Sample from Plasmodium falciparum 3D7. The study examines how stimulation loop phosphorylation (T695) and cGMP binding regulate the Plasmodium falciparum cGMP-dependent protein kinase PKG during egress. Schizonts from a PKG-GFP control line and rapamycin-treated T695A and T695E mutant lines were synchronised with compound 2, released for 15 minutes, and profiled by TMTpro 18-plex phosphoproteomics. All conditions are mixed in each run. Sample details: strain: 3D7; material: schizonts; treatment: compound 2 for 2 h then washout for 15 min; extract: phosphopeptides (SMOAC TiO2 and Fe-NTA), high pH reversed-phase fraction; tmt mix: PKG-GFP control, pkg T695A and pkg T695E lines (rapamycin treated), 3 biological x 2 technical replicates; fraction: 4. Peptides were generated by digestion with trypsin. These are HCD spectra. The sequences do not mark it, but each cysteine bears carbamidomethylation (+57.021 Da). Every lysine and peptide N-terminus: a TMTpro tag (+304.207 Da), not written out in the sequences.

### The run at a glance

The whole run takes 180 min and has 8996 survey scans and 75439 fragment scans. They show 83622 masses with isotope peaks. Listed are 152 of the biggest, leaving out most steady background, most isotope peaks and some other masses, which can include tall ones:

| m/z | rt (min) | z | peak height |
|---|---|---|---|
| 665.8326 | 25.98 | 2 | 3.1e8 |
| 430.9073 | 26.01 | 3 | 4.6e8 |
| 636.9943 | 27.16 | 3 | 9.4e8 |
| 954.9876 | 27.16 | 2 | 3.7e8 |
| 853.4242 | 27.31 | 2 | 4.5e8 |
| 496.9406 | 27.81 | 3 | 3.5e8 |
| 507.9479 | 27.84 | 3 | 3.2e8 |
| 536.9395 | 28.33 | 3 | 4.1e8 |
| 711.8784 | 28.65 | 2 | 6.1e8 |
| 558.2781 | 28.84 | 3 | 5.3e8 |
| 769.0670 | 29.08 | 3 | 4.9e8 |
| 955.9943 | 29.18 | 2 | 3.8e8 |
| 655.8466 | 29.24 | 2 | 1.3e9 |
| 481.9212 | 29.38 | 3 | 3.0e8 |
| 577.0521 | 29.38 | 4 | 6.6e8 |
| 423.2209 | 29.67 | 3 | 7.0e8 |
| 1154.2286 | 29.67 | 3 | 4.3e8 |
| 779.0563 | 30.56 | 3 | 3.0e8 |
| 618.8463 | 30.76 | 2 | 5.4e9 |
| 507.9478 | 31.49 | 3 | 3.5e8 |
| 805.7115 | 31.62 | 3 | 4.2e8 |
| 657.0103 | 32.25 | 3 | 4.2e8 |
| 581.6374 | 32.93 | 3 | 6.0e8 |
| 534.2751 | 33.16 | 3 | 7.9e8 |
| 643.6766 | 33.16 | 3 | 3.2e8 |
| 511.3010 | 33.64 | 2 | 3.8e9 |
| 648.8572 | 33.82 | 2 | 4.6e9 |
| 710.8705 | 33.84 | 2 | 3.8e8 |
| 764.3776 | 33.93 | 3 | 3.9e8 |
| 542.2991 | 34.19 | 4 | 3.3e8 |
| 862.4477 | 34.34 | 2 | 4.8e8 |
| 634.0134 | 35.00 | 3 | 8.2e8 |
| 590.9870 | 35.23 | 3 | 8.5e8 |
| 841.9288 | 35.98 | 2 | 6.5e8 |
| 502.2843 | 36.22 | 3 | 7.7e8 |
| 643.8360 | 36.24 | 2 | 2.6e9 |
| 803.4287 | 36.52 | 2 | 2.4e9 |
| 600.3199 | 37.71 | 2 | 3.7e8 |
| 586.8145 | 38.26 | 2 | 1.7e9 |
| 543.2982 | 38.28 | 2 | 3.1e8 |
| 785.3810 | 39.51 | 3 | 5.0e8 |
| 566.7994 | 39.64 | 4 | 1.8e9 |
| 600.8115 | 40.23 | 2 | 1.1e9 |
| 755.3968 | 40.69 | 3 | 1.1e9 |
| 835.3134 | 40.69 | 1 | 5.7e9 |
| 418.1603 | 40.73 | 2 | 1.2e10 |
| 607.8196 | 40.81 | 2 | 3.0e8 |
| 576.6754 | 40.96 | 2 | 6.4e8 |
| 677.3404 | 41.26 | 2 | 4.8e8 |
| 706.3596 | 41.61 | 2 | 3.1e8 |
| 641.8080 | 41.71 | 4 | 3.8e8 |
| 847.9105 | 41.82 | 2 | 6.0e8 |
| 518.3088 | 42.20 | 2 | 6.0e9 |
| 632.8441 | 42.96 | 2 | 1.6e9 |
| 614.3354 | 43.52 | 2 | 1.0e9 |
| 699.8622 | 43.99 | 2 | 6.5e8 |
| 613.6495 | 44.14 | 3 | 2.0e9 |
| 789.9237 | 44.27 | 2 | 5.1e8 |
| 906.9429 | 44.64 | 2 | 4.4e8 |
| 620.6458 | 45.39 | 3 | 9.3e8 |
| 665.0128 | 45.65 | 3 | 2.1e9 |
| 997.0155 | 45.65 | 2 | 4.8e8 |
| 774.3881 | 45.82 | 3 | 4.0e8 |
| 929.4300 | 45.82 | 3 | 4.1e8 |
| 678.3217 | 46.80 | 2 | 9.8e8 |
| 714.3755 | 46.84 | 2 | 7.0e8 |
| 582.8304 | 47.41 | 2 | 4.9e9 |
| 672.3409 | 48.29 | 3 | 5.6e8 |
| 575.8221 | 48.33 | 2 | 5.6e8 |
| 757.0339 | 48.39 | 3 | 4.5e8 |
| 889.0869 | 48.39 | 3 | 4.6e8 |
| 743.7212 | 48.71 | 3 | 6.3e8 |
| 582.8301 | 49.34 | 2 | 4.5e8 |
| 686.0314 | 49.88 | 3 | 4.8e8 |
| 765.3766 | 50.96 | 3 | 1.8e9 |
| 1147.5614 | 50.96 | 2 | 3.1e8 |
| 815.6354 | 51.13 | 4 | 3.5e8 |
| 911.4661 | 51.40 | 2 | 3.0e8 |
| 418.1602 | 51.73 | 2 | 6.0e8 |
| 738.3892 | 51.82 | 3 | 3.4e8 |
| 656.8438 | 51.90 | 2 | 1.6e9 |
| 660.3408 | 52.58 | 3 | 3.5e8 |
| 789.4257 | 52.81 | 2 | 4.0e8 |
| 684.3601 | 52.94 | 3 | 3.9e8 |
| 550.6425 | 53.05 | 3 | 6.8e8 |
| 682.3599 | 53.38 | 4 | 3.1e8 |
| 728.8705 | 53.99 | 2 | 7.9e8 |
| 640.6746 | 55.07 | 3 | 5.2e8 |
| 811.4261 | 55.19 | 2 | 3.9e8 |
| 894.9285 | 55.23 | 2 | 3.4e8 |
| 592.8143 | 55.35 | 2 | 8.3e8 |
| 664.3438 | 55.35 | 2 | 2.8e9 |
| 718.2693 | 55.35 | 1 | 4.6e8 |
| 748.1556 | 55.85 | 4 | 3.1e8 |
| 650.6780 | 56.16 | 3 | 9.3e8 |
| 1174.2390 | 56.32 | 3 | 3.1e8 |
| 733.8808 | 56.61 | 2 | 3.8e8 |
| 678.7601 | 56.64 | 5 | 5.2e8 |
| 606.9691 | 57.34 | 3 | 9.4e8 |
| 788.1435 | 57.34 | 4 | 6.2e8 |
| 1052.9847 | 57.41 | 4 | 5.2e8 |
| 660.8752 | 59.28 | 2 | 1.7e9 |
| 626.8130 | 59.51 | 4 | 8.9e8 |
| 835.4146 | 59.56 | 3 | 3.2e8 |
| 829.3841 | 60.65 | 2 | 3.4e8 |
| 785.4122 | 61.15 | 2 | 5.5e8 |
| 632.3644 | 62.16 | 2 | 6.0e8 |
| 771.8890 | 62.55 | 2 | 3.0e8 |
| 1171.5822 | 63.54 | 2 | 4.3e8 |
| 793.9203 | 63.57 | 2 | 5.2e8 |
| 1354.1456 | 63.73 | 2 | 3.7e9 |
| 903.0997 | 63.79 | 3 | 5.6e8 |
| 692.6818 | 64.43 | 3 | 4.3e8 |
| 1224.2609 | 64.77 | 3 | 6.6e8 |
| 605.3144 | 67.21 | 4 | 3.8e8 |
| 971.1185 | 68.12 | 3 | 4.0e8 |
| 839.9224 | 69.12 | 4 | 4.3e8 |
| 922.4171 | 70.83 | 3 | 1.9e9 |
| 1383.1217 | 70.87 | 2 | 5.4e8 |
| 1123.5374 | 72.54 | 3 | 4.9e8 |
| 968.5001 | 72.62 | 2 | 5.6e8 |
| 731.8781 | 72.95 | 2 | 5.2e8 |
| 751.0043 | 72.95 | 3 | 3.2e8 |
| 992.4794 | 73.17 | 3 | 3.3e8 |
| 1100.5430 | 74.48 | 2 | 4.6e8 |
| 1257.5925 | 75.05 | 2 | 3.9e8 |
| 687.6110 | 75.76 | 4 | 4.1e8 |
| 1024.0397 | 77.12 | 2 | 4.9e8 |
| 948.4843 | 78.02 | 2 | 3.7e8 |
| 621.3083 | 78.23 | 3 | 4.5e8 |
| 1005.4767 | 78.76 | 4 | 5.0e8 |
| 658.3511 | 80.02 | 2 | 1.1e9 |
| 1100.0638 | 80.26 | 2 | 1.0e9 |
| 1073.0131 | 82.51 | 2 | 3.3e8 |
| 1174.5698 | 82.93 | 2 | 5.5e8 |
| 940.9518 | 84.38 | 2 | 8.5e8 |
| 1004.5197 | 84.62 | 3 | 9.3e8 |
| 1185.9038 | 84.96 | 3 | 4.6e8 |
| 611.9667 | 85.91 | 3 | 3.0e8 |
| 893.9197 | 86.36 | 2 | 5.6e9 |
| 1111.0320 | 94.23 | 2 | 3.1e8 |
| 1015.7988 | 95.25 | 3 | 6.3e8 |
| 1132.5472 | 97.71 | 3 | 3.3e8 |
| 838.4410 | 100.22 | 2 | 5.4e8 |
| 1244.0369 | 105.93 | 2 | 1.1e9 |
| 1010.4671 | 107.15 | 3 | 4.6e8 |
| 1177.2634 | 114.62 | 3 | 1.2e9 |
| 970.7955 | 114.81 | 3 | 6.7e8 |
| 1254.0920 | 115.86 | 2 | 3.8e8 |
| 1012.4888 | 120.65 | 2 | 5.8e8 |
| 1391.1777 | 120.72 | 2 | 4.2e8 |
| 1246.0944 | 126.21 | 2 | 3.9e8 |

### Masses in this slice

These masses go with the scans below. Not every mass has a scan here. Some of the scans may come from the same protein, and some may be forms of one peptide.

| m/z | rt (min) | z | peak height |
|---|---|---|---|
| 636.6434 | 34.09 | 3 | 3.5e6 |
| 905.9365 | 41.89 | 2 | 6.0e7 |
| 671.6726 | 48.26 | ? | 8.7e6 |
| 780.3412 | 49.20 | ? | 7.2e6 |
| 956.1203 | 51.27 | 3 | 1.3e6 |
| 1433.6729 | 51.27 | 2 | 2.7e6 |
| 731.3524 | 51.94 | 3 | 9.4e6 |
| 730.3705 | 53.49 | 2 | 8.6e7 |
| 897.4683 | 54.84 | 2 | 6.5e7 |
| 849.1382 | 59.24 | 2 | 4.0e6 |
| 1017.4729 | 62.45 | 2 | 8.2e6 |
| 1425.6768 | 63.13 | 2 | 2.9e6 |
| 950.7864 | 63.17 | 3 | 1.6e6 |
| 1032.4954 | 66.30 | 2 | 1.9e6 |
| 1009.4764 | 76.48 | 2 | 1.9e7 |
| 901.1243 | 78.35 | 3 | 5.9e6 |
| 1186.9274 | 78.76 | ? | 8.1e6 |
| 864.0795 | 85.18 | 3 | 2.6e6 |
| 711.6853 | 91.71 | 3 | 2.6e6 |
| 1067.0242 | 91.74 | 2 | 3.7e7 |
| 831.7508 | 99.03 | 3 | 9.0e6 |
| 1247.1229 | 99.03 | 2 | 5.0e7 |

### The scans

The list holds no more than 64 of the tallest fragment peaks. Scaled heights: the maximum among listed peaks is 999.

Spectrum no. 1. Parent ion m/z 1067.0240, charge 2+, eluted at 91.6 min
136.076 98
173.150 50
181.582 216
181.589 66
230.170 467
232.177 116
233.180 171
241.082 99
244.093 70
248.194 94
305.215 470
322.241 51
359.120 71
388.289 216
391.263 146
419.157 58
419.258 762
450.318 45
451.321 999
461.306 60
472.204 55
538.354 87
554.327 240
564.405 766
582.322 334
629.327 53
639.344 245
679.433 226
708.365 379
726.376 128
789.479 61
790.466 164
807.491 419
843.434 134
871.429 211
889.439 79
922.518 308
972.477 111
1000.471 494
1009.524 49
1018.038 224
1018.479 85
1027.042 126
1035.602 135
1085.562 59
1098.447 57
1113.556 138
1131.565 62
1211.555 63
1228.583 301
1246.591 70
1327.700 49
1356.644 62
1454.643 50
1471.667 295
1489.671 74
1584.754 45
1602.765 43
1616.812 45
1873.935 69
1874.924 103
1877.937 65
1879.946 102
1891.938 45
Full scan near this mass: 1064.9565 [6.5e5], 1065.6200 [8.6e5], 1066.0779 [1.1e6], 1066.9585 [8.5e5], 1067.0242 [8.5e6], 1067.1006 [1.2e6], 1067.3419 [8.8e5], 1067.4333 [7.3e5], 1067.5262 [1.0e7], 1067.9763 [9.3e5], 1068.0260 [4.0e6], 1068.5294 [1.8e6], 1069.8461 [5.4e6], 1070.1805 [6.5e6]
Ranked matches:
#1 NYGS(ph)YEIDQDIK 99%
Assignments: immonium Y at 136.076; int(DQ) at 244.093; intact tag at 305.215; int(DQD) at 359.120; a1 at 391.263; b1 at 419.258; y1 at 451.321; int(IDQD) at 472.204; a2 at 554.327; y2 at 564.405; b2 at 582.322; b3 at 639.344; y3 at 679.433; b4-H3PO4 at 708.365; y4-H2O at 789.479; y4-NH3 at 790.466; y4 at 807.491; b5-H3PO4 at 871.429; y5 at 922.518; b6-H3PO4 at 1000.471; precursor-H3PO4++ at 1018.038; y6 at 1035.602; b6 at 1098.447; b7-H3PO4 at 1113.556; b8-H3PO4 at 1228.583; y8 at 1327.700; b9-H3PO4 at 1356.644; b10-H3PO4 at 1471.667; b11-H3PO4 at 1584.754; y11-H3PO4 at 1616.812

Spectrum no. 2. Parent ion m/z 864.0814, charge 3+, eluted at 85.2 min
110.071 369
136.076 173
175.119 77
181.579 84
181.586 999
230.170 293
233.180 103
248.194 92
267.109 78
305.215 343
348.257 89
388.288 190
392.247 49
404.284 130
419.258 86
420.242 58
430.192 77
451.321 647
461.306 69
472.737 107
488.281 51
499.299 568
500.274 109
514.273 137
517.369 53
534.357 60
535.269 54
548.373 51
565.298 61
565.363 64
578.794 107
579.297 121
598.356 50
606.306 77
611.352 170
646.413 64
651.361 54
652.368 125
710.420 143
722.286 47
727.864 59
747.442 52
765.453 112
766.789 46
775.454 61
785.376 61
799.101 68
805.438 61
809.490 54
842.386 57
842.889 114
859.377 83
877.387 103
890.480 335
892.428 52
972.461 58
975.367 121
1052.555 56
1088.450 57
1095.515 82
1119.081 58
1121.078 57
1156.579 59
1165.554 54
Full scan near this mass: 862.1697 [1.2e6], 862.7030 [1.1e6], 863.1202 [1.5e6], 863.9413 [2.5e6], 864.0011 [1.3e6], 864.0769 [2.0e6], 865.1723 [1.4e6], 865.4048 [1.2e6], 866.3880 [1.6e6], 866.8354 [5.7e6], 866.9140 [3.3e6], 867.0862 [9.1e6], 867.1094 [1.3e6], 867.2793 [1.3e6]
Ranked matches:
#1 VLEEDHEIS(ph)DDDVVCK 99%
Assignments: immonium H at 110.071; intact tag at 305.215; b1 at 404.284; y1 at 451.321; b6++ at 514.273; b2 at 517.369; b7++ at 578.794; b7++ M+1 at 579.297; y2 at 611.352; b3 at 646.413; y3 at 710.420; b4 at 775.454; y4 at 809.490; b12-H3PO4++ at 842.386; b12-H3PO4++ M+1 at 842.889; b5 at 890.480; b7 at 1156.579

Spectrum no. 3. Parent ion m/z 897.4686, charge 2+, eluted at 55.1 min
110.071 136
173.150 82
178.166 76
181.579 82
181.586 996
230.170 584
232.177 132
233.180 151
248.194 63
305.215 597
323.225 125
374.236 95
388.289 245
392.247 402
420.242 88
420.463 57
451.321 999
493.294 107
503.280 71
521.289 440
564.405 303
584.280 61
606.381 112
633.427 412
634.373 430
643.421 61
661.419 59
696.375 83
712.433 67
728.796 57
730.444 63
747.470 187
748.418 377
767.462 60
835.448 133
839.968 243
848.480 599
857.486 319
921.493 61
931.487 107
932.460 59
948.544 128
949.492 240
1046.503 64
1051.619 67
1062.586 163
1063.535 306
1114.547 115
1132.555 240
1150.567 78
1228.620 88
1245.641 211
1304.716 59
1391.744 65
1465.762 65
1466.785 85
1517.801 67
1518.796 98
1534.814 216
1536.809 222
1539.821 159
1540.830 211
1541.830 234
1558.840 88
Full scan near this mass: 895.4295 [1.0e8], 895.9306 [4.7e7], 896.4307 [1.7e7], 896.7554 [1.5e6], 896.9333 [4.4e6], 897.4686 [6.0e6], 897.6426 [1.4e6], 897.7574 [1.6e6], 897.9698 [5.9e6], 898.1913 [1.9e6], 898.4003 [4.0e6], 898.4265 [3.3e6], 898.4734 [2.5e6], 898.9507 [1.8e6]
Ranked matches:
#1 SELNSNNS(ph)IK 99%
Assignments: intact tag at 305.215; b1 at 392.247; y1 at 451.321; a2 at 493.294; b2-H2O at 503.280; b2 at 521.289; y2 at 564.405; a3 at 606.381; y3-H3PO4 at 633.427; b3 at 634.373; y4-H3PO4 at 747.470; b4 at 748.418; b5 at 835.448; precursor-H3PO4++ at 848.480; a6 at 921.493; b6-H2O at 931.487; b6-NH3 at 932.460; y6-H3PO4 at 948.544; b6 at 949.492; y7-H3PO4 at 1062.586; b7 at 1063.535; b8-H3PO4 at 1132.555; b9-H3PO4 at 1245.641; y9-H3PO4 at 1304.716

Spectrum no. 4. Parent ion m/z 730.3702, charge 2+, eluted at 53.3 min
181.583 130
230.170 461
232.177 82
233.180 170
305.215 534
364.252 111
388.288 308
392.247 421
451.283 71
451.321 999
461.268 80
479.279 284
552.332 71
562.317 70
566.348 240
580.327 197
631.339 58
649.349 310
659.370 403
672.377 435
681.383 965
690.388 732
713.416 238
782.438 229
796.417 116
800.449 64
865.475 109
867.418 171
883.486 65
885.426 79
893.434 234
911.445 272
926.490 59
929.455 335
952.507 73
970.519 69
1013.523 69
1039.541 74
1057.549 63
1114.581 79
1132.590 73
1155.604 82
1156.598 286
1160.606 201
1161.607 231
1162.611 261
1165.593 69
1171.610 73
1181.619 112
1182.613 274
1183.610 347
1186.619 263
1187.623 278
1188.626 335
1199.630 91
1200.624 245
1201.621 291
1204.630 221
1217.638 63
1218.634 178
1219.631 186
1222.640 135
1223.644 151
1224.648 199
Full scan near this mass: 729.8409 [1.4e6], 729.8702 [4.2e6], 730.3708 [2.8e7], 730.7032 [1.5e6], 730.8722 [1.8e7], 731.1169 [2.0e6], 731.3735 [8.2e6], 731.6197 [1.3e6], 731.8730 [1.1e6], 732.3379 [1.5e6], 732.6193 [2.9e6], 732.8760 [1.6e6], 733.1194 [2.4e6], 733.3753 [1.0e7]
Ranked matches:
#1 SSTS(ph)FDK 95%
Assignments: intact tag at 305.215; a1 at 364.252; b1 at 392.247; a2 at 451.283; y1 at 451.321; b2-H2O at 461.268; b2 at 479.279; a3 at 552.332; b3-H2O at 562.317; y2 at 566.348; b3 at 580.327; b4-H3PO4 at 649.349; precursor-H3PO4++ at 681.383; y3 at 713.416; y4-H3PO4 at 782.438; b5-H3PO4 at 796.417; y5-H3PO4 at 883.486; b6-H3PO4 at 911.445; y6-H3PO4 at 970.519

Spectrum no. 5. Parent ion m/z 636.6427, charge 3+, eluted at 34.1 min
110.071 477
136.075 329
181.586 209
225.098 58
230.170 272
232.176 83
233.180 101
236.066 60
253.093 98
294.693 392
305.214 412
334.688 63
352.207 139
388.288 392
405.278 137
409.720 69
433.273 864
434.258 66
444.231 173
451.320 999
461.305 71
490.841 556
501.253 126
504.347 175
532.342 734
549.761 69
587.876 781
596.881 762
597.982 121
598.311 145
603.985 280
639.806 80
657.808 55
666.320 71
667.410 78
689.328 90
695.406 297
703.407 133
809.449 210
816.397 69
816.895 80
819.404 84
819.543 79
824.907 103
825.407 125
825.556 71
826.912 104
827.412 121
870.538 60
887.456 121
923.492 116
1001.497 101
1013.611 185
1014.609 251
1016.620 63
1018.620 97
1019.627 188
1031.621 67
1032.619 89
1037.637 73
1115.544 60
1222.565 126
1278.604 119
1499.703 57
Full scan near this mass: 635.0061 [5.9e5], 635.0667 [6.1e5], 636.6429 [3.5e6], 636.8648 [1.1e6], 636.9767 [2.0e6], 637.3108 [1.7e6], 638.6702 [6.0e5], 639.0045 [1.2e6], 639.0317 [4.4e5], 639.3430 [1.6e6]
Ranked matches:
#1 QVYNNS(ph)DDHK 99%
Assignments: immonium H at 110.071; immonium Y at 136.075; int(DH-CO) at 225.098; int(DH) at 253.093; y2++ at 294.693; intact tag at 305.214; y3++ at 352.207; a1 at 405.278; y4++ at 409.720; b1 at 433.273; y5-H3PO4++ at 444.231; y1 at 451.320; y6-H3PO4++ at 501.253; a2 at 504.347; b2 at 532.342; precursor-H3PO4+++ at 603.985; y8-H3PO4++ at 639.806; a3 at 667.410; b3 at 695.406; y3 at 703.407; b4 at 809.449; y5-H3PO4 at 887.456; b5 at 923.492; y6-H3PO4 at 1001.497; y7-H3PO4 at 1115.544; b8-H3PO4 at 1222.565; y8-H3PO4 at 1278.604

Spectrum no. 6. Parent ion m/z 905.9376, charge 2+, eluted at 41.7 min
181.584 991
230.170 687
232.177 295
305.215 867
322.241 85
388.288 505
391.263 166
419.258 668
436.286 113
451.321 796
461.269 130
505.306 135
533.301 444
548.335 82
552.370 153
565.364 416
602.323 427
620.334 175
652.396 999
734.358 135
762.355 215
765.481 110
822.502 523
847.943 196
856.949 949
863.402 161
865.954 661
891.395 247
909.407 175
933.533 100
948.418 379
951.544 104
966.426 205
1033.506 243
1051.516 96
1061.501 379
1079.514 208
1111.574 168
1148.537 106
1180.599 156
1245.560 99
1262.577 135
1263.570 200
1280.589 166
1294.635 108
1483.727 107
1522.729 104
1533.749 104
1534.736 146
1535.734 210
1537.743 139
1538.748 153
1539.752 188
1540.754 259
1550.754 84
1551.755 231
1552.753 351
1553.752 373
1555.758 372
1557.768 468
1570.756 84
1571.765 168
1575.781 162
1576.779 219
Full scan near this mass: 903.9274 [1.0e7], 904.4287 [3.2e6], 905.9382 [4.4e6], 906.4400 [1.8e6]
Ranked matches:
#1 NNS(ph)CEGISNK 99%
Assignments: intact tag at 305.215; a1 at 391.263; b1 at 419.258; y1 at 451.321; a2 at 505.306; b2 at 533.301; y2-NH3 at 548.335; y2 at 565.364; b3-H3PO4 at 602.323; y3 at 652.396; b4-H3PO4 at 762.355; y4 at 765.481; y5 at 822.502; precursor-H3PO4++ at 856.949; b5-H3PO4 at 891.395; y6-H2O at 933.533; b6-H3PO4 at 948.418; y6 at 951.544; b7-H3PO4 at 1061.501; y7 at 1111.574; b8-H3PO4 at 1148.537; y8-H3PO4 at 1180.599; b9-H3PO4 at 1262.577; b9-H3PO4 M+1 at 1263.570; y9-H3PO4 at 1294.635

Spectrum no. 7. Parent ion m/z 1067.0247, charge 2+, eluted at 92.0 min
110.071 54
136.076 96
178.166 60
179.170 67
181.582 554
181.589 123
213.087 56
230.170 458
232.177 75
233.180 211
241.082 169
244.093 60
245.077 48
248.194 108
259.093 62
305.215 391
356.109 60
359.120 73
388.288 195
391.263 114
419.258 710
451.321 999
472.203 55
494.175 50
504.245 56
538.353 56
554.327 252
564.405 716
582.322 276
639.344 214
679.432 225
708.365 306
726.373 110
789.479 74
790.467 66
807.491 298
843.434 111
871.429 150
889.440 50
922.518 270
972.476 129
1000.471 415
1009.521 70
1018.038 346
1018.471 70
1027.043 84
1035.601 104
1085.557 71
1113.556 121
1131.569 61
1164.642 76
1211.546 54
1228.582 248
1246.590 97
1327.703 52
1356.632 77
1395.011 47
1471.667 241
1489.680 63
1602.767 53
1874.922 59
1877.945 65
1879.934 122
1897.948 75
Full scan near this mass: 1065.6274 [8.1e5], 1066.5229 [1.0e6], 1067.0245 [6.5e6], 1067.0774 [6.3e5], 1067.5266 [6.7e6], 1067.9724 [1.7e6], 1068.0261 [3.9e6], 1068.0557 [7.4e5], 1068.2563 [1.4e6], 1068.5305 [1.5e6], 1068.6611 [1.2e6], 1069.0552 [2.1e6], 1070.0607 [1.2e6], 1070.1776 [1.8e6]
Same precursor as scan 1 and at about the same time. Shared peaks include that scan's b3, y1, y2, y3, y4, y5, y6 and y8.
Ranked matches:
#1 NYGS(ph)YEIDQDIK 99%
Assignments: immonium Y at 136.076; int(DQ) at 244.093; intact tag at 305.215; int(DQD) at 359.120; a1 at 391.263; b1 at 419.258; y1 at 451.321; int(IDQD) at 472.203; a2 at 554.327; y2 at 564.405; b2 at 582.322; b3 at 639.344; y3 at 679.432; b4-H3PO4 at 708.365; y4-H2O at 789.479; y4-NH3 at 790.467; y4 at 807.491; b5-H3PO4 at 871.429; y5 at 922.518; b6-H3PO4 at 1000.471; precursor-H3PO4++ at 1018.038; y6 at 1035.601; b7-H3PO4 at 1113.556; y7 at 1164.642; b8-H3PO4 at 1228.582; y8 at 1327.703; b9-H3PO4 at 1356.632; b10-H3PO4 at 1471.667

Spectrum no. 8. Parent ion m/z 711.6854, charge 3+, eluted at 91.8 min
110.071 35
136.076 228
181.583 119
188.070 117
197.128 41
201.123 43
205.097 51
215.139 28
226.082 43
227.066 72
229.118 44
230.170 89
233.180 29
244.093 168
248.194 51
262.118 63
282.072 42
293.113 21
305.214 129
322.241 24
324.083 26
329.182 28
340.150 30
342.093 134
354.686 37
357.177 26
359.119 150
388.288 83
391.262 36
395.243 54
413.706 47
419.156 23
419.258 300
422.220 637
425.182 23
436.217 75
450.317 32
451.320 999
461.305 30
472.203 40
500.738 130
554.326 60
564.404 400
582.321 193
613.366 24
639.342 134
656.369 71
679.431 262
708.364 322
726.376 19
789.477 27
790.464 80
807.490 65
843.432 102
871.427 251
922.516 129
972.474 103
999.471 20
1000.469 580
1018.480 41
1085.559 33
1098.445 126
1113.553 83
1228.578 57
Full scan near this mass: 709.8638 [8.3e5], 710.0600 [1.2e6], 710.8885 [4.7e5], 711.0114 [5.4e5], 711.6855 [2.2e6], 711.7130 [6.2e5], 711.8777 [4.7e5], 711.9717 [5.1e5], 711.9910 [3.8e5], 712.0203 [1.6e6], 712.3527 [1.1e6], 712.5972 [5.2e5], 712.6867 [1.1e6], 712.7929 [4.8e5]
The same neutral mass as scan 7, in a different charge state and at about the same time. Shared peaks include that scan's b1, b2, b3, y1, y2, y3, y4 and y5.
Ranked matches:
#1 NYGS(ph)YEIDQDIK 99%
Assignments: immonium Y at 136.076; int(ID-CO) at 201.123; int(ID) at 229.118; int(DQ) at 244.093; int(YE) at 293.113; intact tag at 305.214; int(IDQ) at 357.177; int(DQD) at 359.119; a1 at 391.262; y4-H2O++ at 395.243; b1 at 419.258; y1 at 451.320; int(IDQD) at 472.203; a2 at 554.326; y2 at 564.404; b2 at 582.321; b3 at 639.342; y3 at 679.431; b4-H3PO4 at 708.364; y4-H2O at 789.477; y4-NH3 at 790.464; y4 at 807.490; b5-H3PO4 at 871.427; y5 at 922.516; b6-H3PO4 at 1000.469; b6 at 1098.445; b7-H3PO4 at 1113.553; b8-H3PO4 at 1228.578

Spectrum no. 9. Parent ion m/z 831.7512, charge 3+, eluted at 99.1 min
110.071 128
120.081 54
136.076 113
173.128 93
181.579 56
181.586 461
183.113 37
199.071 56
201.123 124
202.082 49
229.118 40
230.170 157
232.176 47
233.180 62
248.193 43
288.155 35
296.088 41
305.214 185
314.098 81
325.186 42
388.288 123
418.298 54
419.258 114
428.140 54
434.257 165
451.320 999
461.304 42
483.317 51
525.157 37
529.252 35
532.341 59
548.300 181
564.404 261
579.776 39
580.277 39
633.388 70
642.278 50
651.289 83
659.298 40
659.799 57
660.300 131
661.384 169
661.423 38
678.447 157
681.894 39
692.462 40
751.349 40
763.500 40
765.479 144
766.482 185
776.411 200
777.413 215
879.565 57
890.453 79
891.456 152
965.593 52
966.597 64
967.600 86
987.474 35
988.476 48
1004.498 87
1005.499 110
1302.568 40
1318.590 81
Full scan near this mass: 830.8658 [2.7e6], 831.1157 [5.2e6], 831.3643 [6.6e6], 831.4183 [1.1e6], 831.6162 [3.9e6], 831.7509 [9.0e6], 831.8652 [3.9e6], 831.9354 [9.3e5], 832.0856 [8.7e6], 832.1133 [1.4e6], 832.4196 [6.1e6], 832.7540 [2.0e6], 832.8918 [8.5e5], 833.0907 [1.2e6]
Ranked matches:
#1 ENLDNNS(ph)EDISLSNIK 98%
Assignments: int(SLS) at 288.155; intact tag at 305.214; b1 at 434.257; y1 at 451.320; int(S(ph)EDI) at 525.157; b2 at 548.300; y2 at 564.404; a3 at 633.388; b3 at 661.384; y3-NH3 at 661.423; y3 at 678.447; y4 at 765.479; b4 at 776.411; b5 at 890.453; y6 at 965.593; y6 M+1 at 966.597; b6-NH3 at 987.474; b6 at 1004.498; b6 M+1 at 1005.499

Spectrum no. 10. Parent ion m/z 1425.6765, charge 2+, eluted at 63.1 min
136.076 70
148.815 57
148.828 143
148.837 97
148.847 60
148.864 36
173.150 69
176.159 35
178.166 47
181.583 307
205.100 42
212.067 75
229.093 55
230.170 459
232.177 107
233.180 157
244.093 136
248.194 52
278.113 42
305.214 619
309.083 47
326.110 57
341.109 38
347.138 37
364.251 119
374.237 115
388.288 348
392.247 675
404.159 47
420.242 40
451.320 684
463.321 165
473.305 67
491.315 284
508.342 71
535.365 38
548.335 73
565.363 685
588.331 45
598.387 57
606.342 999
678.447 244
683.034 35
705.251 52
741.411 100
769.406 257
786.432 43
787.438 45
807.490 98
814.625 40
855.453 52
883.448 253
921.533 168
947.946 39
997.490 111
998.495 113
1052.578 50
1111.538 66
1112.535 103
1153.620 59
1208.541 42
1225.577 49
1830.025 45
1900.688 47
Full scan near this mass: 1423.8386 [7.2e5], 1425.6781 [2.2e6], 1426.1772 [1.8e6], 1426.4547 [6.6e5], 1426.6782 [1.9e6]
Ranked matches:
#1 SVDYNNNNNENDTMNEINK 99%
Assignments: immonium Y at 136.076; int(NN) at 229.093; int(NE) at 244.093; int(YN) at 278.113; intact tag at 305.214; int(TMN) at 347.138; a1 at 364.251; b1 at 392.247; y1 at 451.320; a2 at 463.321; b2-H2O at 473.305; b2 at 491.315; y2-NH3 at 548.335; y2 at 565.363; b3-H2O at 588.331; b3 at 606.342; y3 at 678.447; a4 at 741.411; b4 at 769.406; y4 at 807.490; a5 at 855.453; b5 at 883.448; y5 at 921.533; b6 at 997.490; b6 M+1 at 998.495; y6 at 1052.578; b7 at 1111.538; y7 at 1153.620; b8-NH3 at 1208.541; b8 at 1225.577

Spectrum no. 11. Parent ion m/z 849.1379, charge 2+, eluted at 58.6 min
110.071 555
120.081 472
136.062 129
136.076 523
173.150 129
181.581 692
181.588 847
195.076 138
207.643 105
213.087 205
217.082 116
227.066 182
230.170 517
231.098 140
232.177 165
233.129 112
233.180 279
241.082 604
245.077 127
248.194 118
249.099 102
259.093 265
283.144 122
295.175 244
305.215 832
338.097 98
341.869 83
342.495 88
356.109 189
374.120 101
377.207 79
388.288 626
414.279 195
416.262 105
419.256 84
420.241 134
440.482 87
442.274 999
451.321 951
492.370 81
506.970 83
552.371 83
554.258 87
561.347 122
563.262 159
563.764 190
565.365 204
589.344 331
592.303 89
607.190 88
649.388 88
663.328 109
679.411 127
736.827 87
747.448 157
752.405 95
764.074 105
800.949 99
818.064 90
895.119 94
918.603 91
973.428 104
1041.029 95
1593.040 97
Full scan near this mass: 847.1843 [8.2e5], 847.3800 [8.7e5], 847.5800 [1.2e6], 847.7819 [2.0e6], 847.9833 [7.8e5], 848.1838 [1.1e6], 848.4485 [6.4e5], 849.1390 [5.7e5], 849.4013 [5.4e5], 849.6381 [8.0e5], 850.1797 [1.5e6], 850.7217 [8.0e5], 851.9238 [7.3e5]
Ranked matches: not identified

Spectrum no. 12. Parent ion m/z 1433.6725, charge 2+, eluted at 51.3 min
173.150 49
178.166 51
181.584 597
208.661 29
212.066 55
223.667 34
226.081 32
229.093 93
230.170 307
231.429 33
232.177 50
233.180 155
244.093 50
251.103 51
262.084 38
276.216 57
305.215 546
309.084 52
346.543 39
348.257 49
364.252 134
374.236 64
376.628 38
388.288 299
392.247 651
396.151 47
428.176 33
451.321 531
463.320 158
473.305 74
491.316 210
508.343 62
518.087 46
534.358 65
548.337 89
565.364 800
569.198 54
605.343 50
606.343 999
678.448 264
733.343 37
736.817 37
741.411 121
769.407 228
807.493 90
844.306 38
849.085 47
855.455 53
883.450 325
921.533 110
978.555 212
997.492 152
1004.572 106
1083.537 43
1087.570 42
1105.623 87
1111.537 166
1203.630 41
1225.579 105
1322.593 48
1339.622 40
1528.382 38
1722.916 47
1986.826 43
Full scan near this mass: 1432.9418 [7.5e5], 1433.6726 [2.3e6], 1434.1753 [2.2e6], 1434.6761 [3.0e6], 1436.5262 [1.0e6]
Relative to scan 10, the neutral mass is about 15.99 Da heavier. The peaks in common include scan 10's b6, b7, b8, y1, y2, y3, y4 and y5.
Ranked matches:
#1 SVDYNNNNNENDTM(ox)NEINK 99%
Assignments: int(NE-H2O) at 226.081; int(NN) at 229.093; int(NE) at 244.093; int(M(ox)N) at 262.084; intact tag at 305.215; a1 at 364.252; b1 at 392.247; y1 at 451.321; a2 at 463.320; b2-H2O at 473.305; b2 at 491.316; y2-NH3 at 548.337; y2 at 565.364; b3 at 606.343; y3 at 678.448; a4 at 741.411; b4 at 769.407; y4 at 807.493; a5 at 855.455; b5 at 883.450; y5 at 921.533; b6 at 997.492; y6-CH4SO at 1004.572; a7 at 1083.537; y7-CH4SO at 1105.623; b7 at 1111.537; b8 at 1225.579; b9-NH3 at 1322.593; b9 at 1339.622

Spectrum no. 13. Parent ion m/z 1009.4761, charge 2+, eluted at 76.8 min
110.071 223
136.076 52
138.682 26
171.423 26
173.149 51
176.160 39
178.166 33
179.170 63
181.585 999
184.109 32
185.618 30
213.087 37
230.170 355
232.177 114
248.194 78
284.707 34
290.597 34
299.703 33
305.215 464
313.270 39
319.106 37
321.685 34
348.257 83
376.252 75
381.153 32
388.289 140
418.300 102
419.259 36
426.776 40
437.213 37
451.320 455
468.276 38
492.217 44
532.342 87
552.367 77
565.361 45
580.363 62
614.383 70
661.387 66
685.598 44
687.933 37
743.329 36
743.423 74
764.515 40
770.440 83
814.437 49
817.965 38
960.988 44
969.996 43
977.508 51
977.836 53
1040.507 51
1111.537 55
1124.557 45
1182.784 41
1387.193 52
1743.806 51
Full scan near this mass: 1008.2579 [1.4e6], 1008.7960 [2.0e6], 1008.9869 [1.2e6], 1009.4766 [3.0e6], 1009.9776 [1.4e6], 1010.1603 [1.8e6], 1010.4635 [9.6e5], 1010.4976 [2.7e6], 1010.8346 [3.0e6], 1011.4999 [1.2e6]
Ranked matches:
#1 LNEMS(ph)SNDEYK 70%
#2 LNEMSS(ph)NDEYK 25%
Localization is not certain.
Assignments (first sequence): immonium Y at 136.076; intact tag at 305.215; b1 at 418.300; y1 at 451.320; b2 at 532.342; y2 at 614.383; b3 at 661.387; y3 at 743.423

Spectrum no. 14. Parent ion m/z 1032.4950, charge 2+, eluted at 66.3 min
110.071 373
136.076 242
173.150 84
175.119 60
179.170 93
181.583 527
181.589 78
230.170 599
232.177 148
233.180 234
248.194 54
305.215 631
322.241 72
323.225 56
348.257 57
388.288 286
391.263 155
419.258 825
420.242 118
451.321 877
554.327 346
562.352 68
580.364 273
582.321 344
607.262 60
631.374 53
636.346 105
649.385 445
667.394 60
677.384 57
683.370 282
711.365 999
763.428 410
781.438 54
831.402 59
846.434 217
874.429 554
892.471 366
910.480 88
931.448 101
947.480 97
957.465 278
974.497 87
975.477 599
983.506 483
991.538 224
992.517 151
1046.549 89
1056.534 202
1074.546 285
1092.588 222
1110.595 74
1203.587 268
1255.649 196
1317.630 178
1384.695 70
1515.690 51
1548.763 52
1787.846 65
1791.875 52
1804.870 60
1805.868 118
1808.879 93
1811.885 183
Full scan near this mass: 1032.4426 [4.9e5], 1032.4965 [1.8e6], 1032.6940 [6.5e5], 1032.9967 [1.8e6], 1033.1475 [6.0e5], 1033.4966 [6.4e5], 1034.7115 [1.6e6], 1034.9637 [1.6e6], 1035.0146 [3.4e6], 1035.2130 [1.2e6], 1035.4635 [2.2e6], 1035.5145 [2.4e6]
Ranked matches:
#1 NYEYTVENS(ph)EK 99%
Assignments: immonium Y at 136.076; intact tag at 305.215; a1 at 391.263; b1 at 419.258; y1 at 451.321; a2 at 554.327; y2-H2O at 562.352; y2 at 580.364; b2 at 582.321; y3-H3PO4 at 649.385; a3 at 683.370; b3 at 711.365; y4-H3PO4 at 763.428; a4 at 846.434; b4 at 874.429; y5-H3PO4 at 892.471; a5 at 947.480; b5-H2O at 957.465; b5 at 975.477; precursor-H3PO4++ at 983.506; y6-H3PO4 at 991.538; a6 at 1046.549; b6-H2O at 1056.534; b6 at 1074.546; y7-H3PO4 at 1092.588; b7 at 1203.587; y8-H3PO4 at 1255.649; b8 at 1317.630; y9-H3PO4 at 1384.695; b10-H3PO4 at 1515.690

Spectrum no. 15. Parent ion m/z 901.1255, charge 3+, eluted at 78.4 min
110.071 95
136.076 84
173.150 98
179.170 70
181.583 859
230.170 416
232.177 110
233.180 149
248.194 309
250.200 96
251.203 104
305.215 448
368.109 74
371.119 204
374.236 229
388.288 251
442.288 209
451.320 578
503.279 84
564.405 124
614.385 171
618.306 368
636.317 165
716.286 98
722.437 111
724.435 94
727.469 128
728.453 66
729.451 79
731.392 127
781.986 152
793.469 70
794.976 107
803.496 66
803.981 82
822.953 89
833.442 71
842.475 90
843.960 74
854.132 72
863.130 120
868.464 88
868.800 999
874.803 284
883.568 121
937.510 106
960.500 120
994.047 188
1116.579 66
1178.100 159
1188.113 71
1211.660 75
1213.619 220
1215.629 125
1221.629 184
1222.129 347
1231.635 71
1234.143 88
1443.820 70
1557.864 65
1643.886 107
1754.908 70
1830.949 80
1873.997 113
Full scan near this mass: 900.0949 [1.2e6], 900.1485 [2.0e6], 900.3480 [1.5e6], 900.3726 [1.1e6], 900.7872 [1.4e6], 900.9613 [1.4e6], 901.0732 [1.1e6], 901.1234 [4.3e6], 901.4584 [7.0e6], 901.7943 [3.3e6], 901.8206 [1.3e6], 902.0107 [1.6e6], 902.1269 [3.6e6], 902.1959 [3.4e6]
Ranked matches:
#1 S(ph)EDITQSNTLTEDRIYK 99%
Assignments: immonium Y at 136.076; intact tag at 305.215; y4++ at 442.288; y1 at 451.320; b2-H3PO4 at 503.279; y2 at 614.385; b3-H3PO4 at 618.306; b3 at 716.286; y3 at 727.469; b4-H3PO4 at 731.392; precursor-H3PO4+++ at 868.464; y4 at 883.568; b6-H3PO4 at 960.500; y7-NH3 at 1211.660; y11 at 1643.886

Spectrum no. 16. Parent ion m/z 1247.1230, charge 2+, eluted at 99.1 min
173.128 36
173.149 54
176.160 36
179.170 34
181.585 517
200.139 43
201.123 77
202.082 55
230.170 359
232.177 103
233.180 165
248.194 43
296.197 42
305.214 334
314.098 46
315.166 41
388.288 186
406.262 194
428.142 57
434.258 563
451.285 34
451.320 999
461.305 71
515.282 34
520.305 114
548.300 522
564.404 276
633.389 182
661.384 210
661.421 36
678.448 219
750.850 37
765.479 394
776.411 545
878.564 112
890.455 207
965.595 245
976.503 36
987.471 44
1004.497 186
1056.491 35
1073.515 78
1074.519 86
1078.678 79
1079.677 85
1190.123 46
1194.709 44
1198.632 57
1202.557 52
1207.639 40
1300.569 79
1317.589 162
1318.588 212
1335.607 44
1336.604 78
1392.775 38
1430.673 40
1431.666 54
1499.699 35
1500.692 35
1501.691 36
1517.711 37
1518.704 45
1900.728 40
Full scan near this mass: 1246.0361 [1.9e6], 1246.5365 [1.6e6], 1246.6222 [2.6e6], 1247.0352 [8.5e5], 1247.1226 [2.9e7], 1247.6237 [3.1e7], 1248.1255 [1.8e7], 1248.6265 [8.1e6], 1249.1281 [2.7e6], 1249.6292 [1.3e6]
The same neutral mass as scan 9, in a different charge state and at about the same time. The peaks in common include scan 9's b4, b5, b6, y1, y2, y3, y4 and y6.
Ranked matches:
#1 ENLDNNS(ph)EDISLSNIK 99%
Assignments: int(IS-CO) at 173.128; int(IS) at 201.123; int(SN) at 202.082; intact tag at 305.214; int(LSN) at 315.166; a1 at 406.262; b1 at 434.258; y1 at 451.320; a2 at 520.305; b2 at 548.300; y2 at 564.404; a3 at 633.389; b3 at 661.384; y3-NH3 at 661.421; y3 at 678.448; y4 at 765.479; b4 at 776.411; y5 at 878.564; b5 at 890.455; y6 at 965.595; a6 at 976.503; b6-NH3 at 987.471; b6 at 1004.497; b7-H3PO4 at 1073.515; b7-H3PO4 M+1 at 1074.519; y7 at 1078.678; y7 M+1 at 1079.677; b8-H3PO4 at 1202.557; b9-H3PO4 at 1317.589; b9-H3PO4 M+1 at 1318.588; b10-H3PO4 at 1430.673; b10-H3PO4 M+1 at 1431.666; b11-H3PO4 at 1517.711; b11-H3PO4 M+1 at 1518.704

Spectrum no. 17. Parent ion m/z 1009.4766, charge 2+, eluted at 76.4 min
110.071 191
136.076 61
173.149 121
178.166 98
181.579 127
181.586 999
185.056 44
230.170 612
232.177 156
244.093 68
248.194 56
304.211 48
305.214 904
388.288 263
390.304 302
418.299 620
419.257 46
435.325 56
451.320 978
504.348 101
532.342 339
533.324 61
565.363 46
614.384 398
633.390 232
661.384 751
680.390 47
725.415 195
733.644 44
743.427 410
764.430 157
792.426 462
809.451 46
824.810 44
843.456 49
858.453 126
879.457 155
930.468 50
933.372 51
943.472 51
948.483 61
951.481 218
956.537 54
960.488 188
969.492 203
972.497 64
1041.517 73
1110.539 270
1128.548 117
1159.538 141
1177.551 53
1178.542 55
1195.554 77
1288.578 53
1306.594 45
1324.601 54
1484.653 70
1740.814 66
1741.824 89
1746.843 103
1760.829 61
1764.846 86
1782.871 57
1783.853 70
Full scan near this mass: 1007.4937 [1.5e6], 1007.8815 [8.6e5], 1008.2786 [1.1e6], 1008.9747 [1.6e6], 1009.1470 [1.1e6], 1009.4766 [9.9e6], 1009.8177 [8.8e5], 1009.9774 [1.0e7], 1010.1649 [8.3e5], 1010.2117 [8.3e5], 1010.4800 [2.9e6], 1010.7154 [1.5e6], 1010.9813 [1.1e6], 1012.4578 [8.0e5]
Ranked matches:
#1 LNEMSS(ph)NDEYK 99%
Assignments: immonium Y at 136.076; int(NE) at 244.093; intact tag at 305.214; a1 at 390.304; b1 at 418.299; y1 at 451.320; a2 at 504.348; b2 at 532.342; y2 at 614.384; a3 at 633.390; b3 at 661.384; y3-H2O at 725.415; y3 at 743.427; a4 at 764.430; b4 at 792.426; y4 at 858.453; b5 at 879.457; b6-H3PO4 at 948.483; precursor-H3PO4++ at 960.488; y5 at 972.497; y6-H3PO4 at 1041.517; y7-H3PO4 at 1128.548; b8-H3PO4 at 1177.551; b9-H3PO4 at 1306.594

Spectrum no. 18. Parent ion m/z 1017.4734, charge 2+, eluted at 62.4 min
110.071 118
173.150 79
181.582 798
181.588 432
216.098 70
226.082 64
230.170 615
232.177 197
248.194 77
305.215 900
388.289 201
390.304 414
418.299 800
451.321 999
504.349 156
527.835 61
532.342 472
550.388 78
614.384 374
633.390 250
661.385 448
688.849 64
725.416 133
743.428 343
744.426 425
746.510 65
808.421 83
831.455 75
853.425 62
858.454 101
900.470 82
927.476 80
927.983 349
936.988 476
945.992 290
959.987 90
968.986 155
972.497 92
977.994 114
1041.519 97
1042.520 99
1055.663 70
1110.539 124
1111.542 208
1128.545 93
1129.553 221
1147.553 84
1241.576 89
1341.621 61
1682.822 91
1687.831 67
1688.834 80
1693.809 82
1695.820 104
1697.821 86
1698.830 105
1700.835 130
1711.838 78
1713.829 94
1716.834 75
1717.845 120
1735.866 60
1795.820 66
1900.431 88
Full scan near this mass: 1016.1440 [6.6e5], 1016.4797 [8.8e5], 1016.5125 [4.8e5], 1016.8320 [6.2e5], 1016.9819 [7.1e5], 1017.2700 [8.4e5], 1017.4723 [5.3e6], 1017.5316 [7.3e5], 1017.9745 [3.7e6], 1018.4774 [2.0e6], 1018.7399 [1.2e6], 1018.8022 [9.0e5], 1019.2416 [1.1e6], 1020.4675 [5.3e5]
Against scan 17, this peptide measures about 15.99 Da heavier. Shared peaks include that scan's b1, b2, b3, y1, y2, y3, y4 and y5. Moved by the same mass: that scan's b4 to 808.421.
Ranked matches:
#1 LNEM(ox)SS(ph)NDEYK 70%
#2 LNEM(ox)S(ph)SNDEYK 30%
Localization is not certain.
Assignments (first sequence): intact tag at 305.215; a1 at 390.304; b1 at 418.299; y1 at 451.321; a2 at 504.349; b2 at 532.342; y2 at 614.384; a3 at 633.390; b3 at 661.385; y3-H2O at 725.416; y3 at 743.428; b4-CH4SO at 744.426; b4 at 808.421; b5-CH4SO at 831.455; y4 at 858.454; y5 at 972.497; y6-H3PO4 at 1041.519; y6-H3PO4 M+1 at 1042.520; y7-H3PO4 at 1128.545

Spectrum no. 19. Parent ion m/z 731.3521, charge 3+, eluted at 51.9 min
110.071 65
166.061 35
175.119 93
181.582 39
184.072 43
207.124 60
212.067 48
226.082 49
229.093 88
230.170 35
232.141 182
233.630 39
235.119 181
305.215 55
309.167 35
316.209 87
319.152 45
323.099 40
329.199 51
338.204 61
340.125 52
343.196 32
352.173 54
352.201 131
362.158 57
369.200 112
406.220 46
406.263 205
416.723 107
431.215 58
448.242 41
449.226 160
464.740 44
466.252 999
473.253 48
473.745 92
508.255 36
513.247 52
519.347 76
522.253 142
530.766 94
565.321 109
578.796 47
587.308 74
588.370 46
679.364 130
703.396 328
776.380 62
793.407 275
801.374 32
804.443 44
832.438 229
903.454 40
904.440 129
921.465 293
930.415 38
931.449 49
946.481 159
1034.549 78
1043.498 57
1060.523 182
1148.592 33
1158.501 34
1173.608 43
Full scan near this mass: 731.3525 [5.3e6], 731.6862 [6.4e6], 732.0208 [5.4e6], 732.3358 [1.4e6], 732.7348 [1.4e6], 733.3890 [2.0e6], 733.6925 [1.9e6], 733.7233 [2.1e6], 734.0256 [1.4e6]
Ranked matches:
#1 TLS(ph)DENNLQNNVPHGR 98%
Assignments: immonium H at 110.071; y1 at 175.119; int(PH-CO) at 207.124; int(NN) at 229.093; y2 at 232.141; y4++ at 233.630; int(PH) at 235.119; intact tag at 305.215; y3-NH3 at 352.173; y3 at 369.200; b1 at 406.263; y4-H2O at 448.242; y4-NH3 at 449.226; y4 at 466.252; b2 at 519.347; y5 at 565.321; b3-H3PO4 at 588.370; y6 at 679.364; b4-H3PO4 at 703.396; y7-NH3 at 776.380; y7 at 793.407; b4 at 801.374; b5-H3PO4 at 832.438; y8-NH3 at 904.440; y8 at 921.465; b5 at 930.415; b6-H3PO4 at 946.481; y9 at 1034.549; b7-H3PO4 at 1060.523; y10 at 1148.592; b7 at 1158.501; b8-H3PO4 at 1173.608

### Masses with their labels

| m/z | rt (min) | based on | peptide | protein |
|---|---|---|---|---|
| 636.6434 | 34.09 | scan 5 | QVYNNS(ph)DDHK | SWIB/MDM2 domain-containing protein (C6KSV9) |
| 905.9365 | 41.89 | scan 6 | NNS(ph)CEGISNK | SWIB/MDM2 domain-containing protein (C6KSV9) |
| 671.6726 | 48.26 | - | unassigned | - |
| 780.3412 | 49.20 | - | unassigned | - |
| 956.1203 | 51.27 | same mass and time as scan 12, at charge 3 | SVDYNNNNNENDTM(ox)NEINK | METAP1b |
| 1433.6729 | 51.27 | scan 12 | SVDYNNNNNENDTM(ox)NEINK | METAP1b |
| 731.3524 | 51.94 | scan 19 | TLS(ph)DENNLQNNVPHGR | EELM2 domain-containing protein, putative (Q8I3R2) |
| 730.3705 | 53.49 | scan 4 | SSTS(ph)FDK | EELM2 domain-containing protein, putative (Q8I3R2) |
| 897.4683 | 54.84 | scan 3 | SELNSNNS(ph)IK | SWIB/MDM2 domain-containing protein (C6KSV9) |
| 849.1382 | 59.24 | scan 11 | unassigned | - |
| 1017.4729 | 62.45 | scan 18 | LNEM(ox)SS(ph)NDEYK (site uncertain) | SWIB/MDM2 domain-containing protein (C6KSV9) |
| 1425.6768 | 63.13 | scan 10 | SVDYNNNNNENDTMNEINK | METAP1b |
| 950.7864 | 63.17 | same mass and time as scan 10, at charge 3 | SVDYNNNNNENDTMNEINK | METAP1b |
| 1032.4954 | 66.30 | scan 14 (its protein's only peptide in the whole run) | NYEYTVENS(ph)EK | Cytoskeleton associated protein, putative (C0H4M2) (rests on one peptide) |
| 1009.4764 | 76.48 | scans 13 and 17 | LNEMSS(ph)NDEYK | SWIB/MDM2 domain-containing protein (C6KSV9) |
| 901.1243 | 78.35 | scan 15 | S(ph)EDITQSNTLTEDRIYK | Pre-mRNA-splicing factor CWC24, putative (Q8IL33) |
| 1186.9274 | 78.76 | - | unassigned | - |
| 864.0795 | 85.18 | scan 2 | VLEEDHEIS(ph)DDDVVCK | Pre-mRNA-splicing factor CWC24, putative (Q8IL33) |
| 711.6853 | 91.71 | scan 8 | NYGS(ph)YEIDQDIK | Pre-mRNA-splicing factor CWC24, putative (Q8IL33) |
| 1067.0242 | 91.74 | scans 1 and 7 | NYGS(ph)YEIDQDIK | Pre-mRNA-splicing factor CWC24, putative (Q8IL33) |
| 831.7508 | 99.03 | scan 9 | ENLDNNS(ph)EDISLSNIK | SWIB/MDM2 domain-containing protein (C6KSV9) |
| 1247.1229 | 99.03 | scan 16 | ENLDNNS(ph)EDISLSNIK | SWIB/MDM2 domain-containing protein (C6KSV9) |

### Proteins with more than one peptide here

- Scans 1, 2, 7, 8 and 15: 3 peptides of Pre-mRNA-splicing factor CWC24, putative (PF3D7_1443800, Q8IL33). These scans cover residues 65-80, 110-126 and 134-145 of its 408 residues.
- Scans 3, 5, 6, 9, 13, 16, 17 and 18: 5 peptides of SWIB/MDM2 domain-containing protein (PF3D7_0611400, C6KSV9). These scans cover residues 156-165, 401-411, 418-427, 449-464 and 702-711 of its 830 residues.
- Scans 4 and 19: 2 peptides of EELM2 domain-containing protein, putative (PF3D7_0519800, Q8I3R2). These scans cover residues 201-207 and 226-241 of its 668 residues.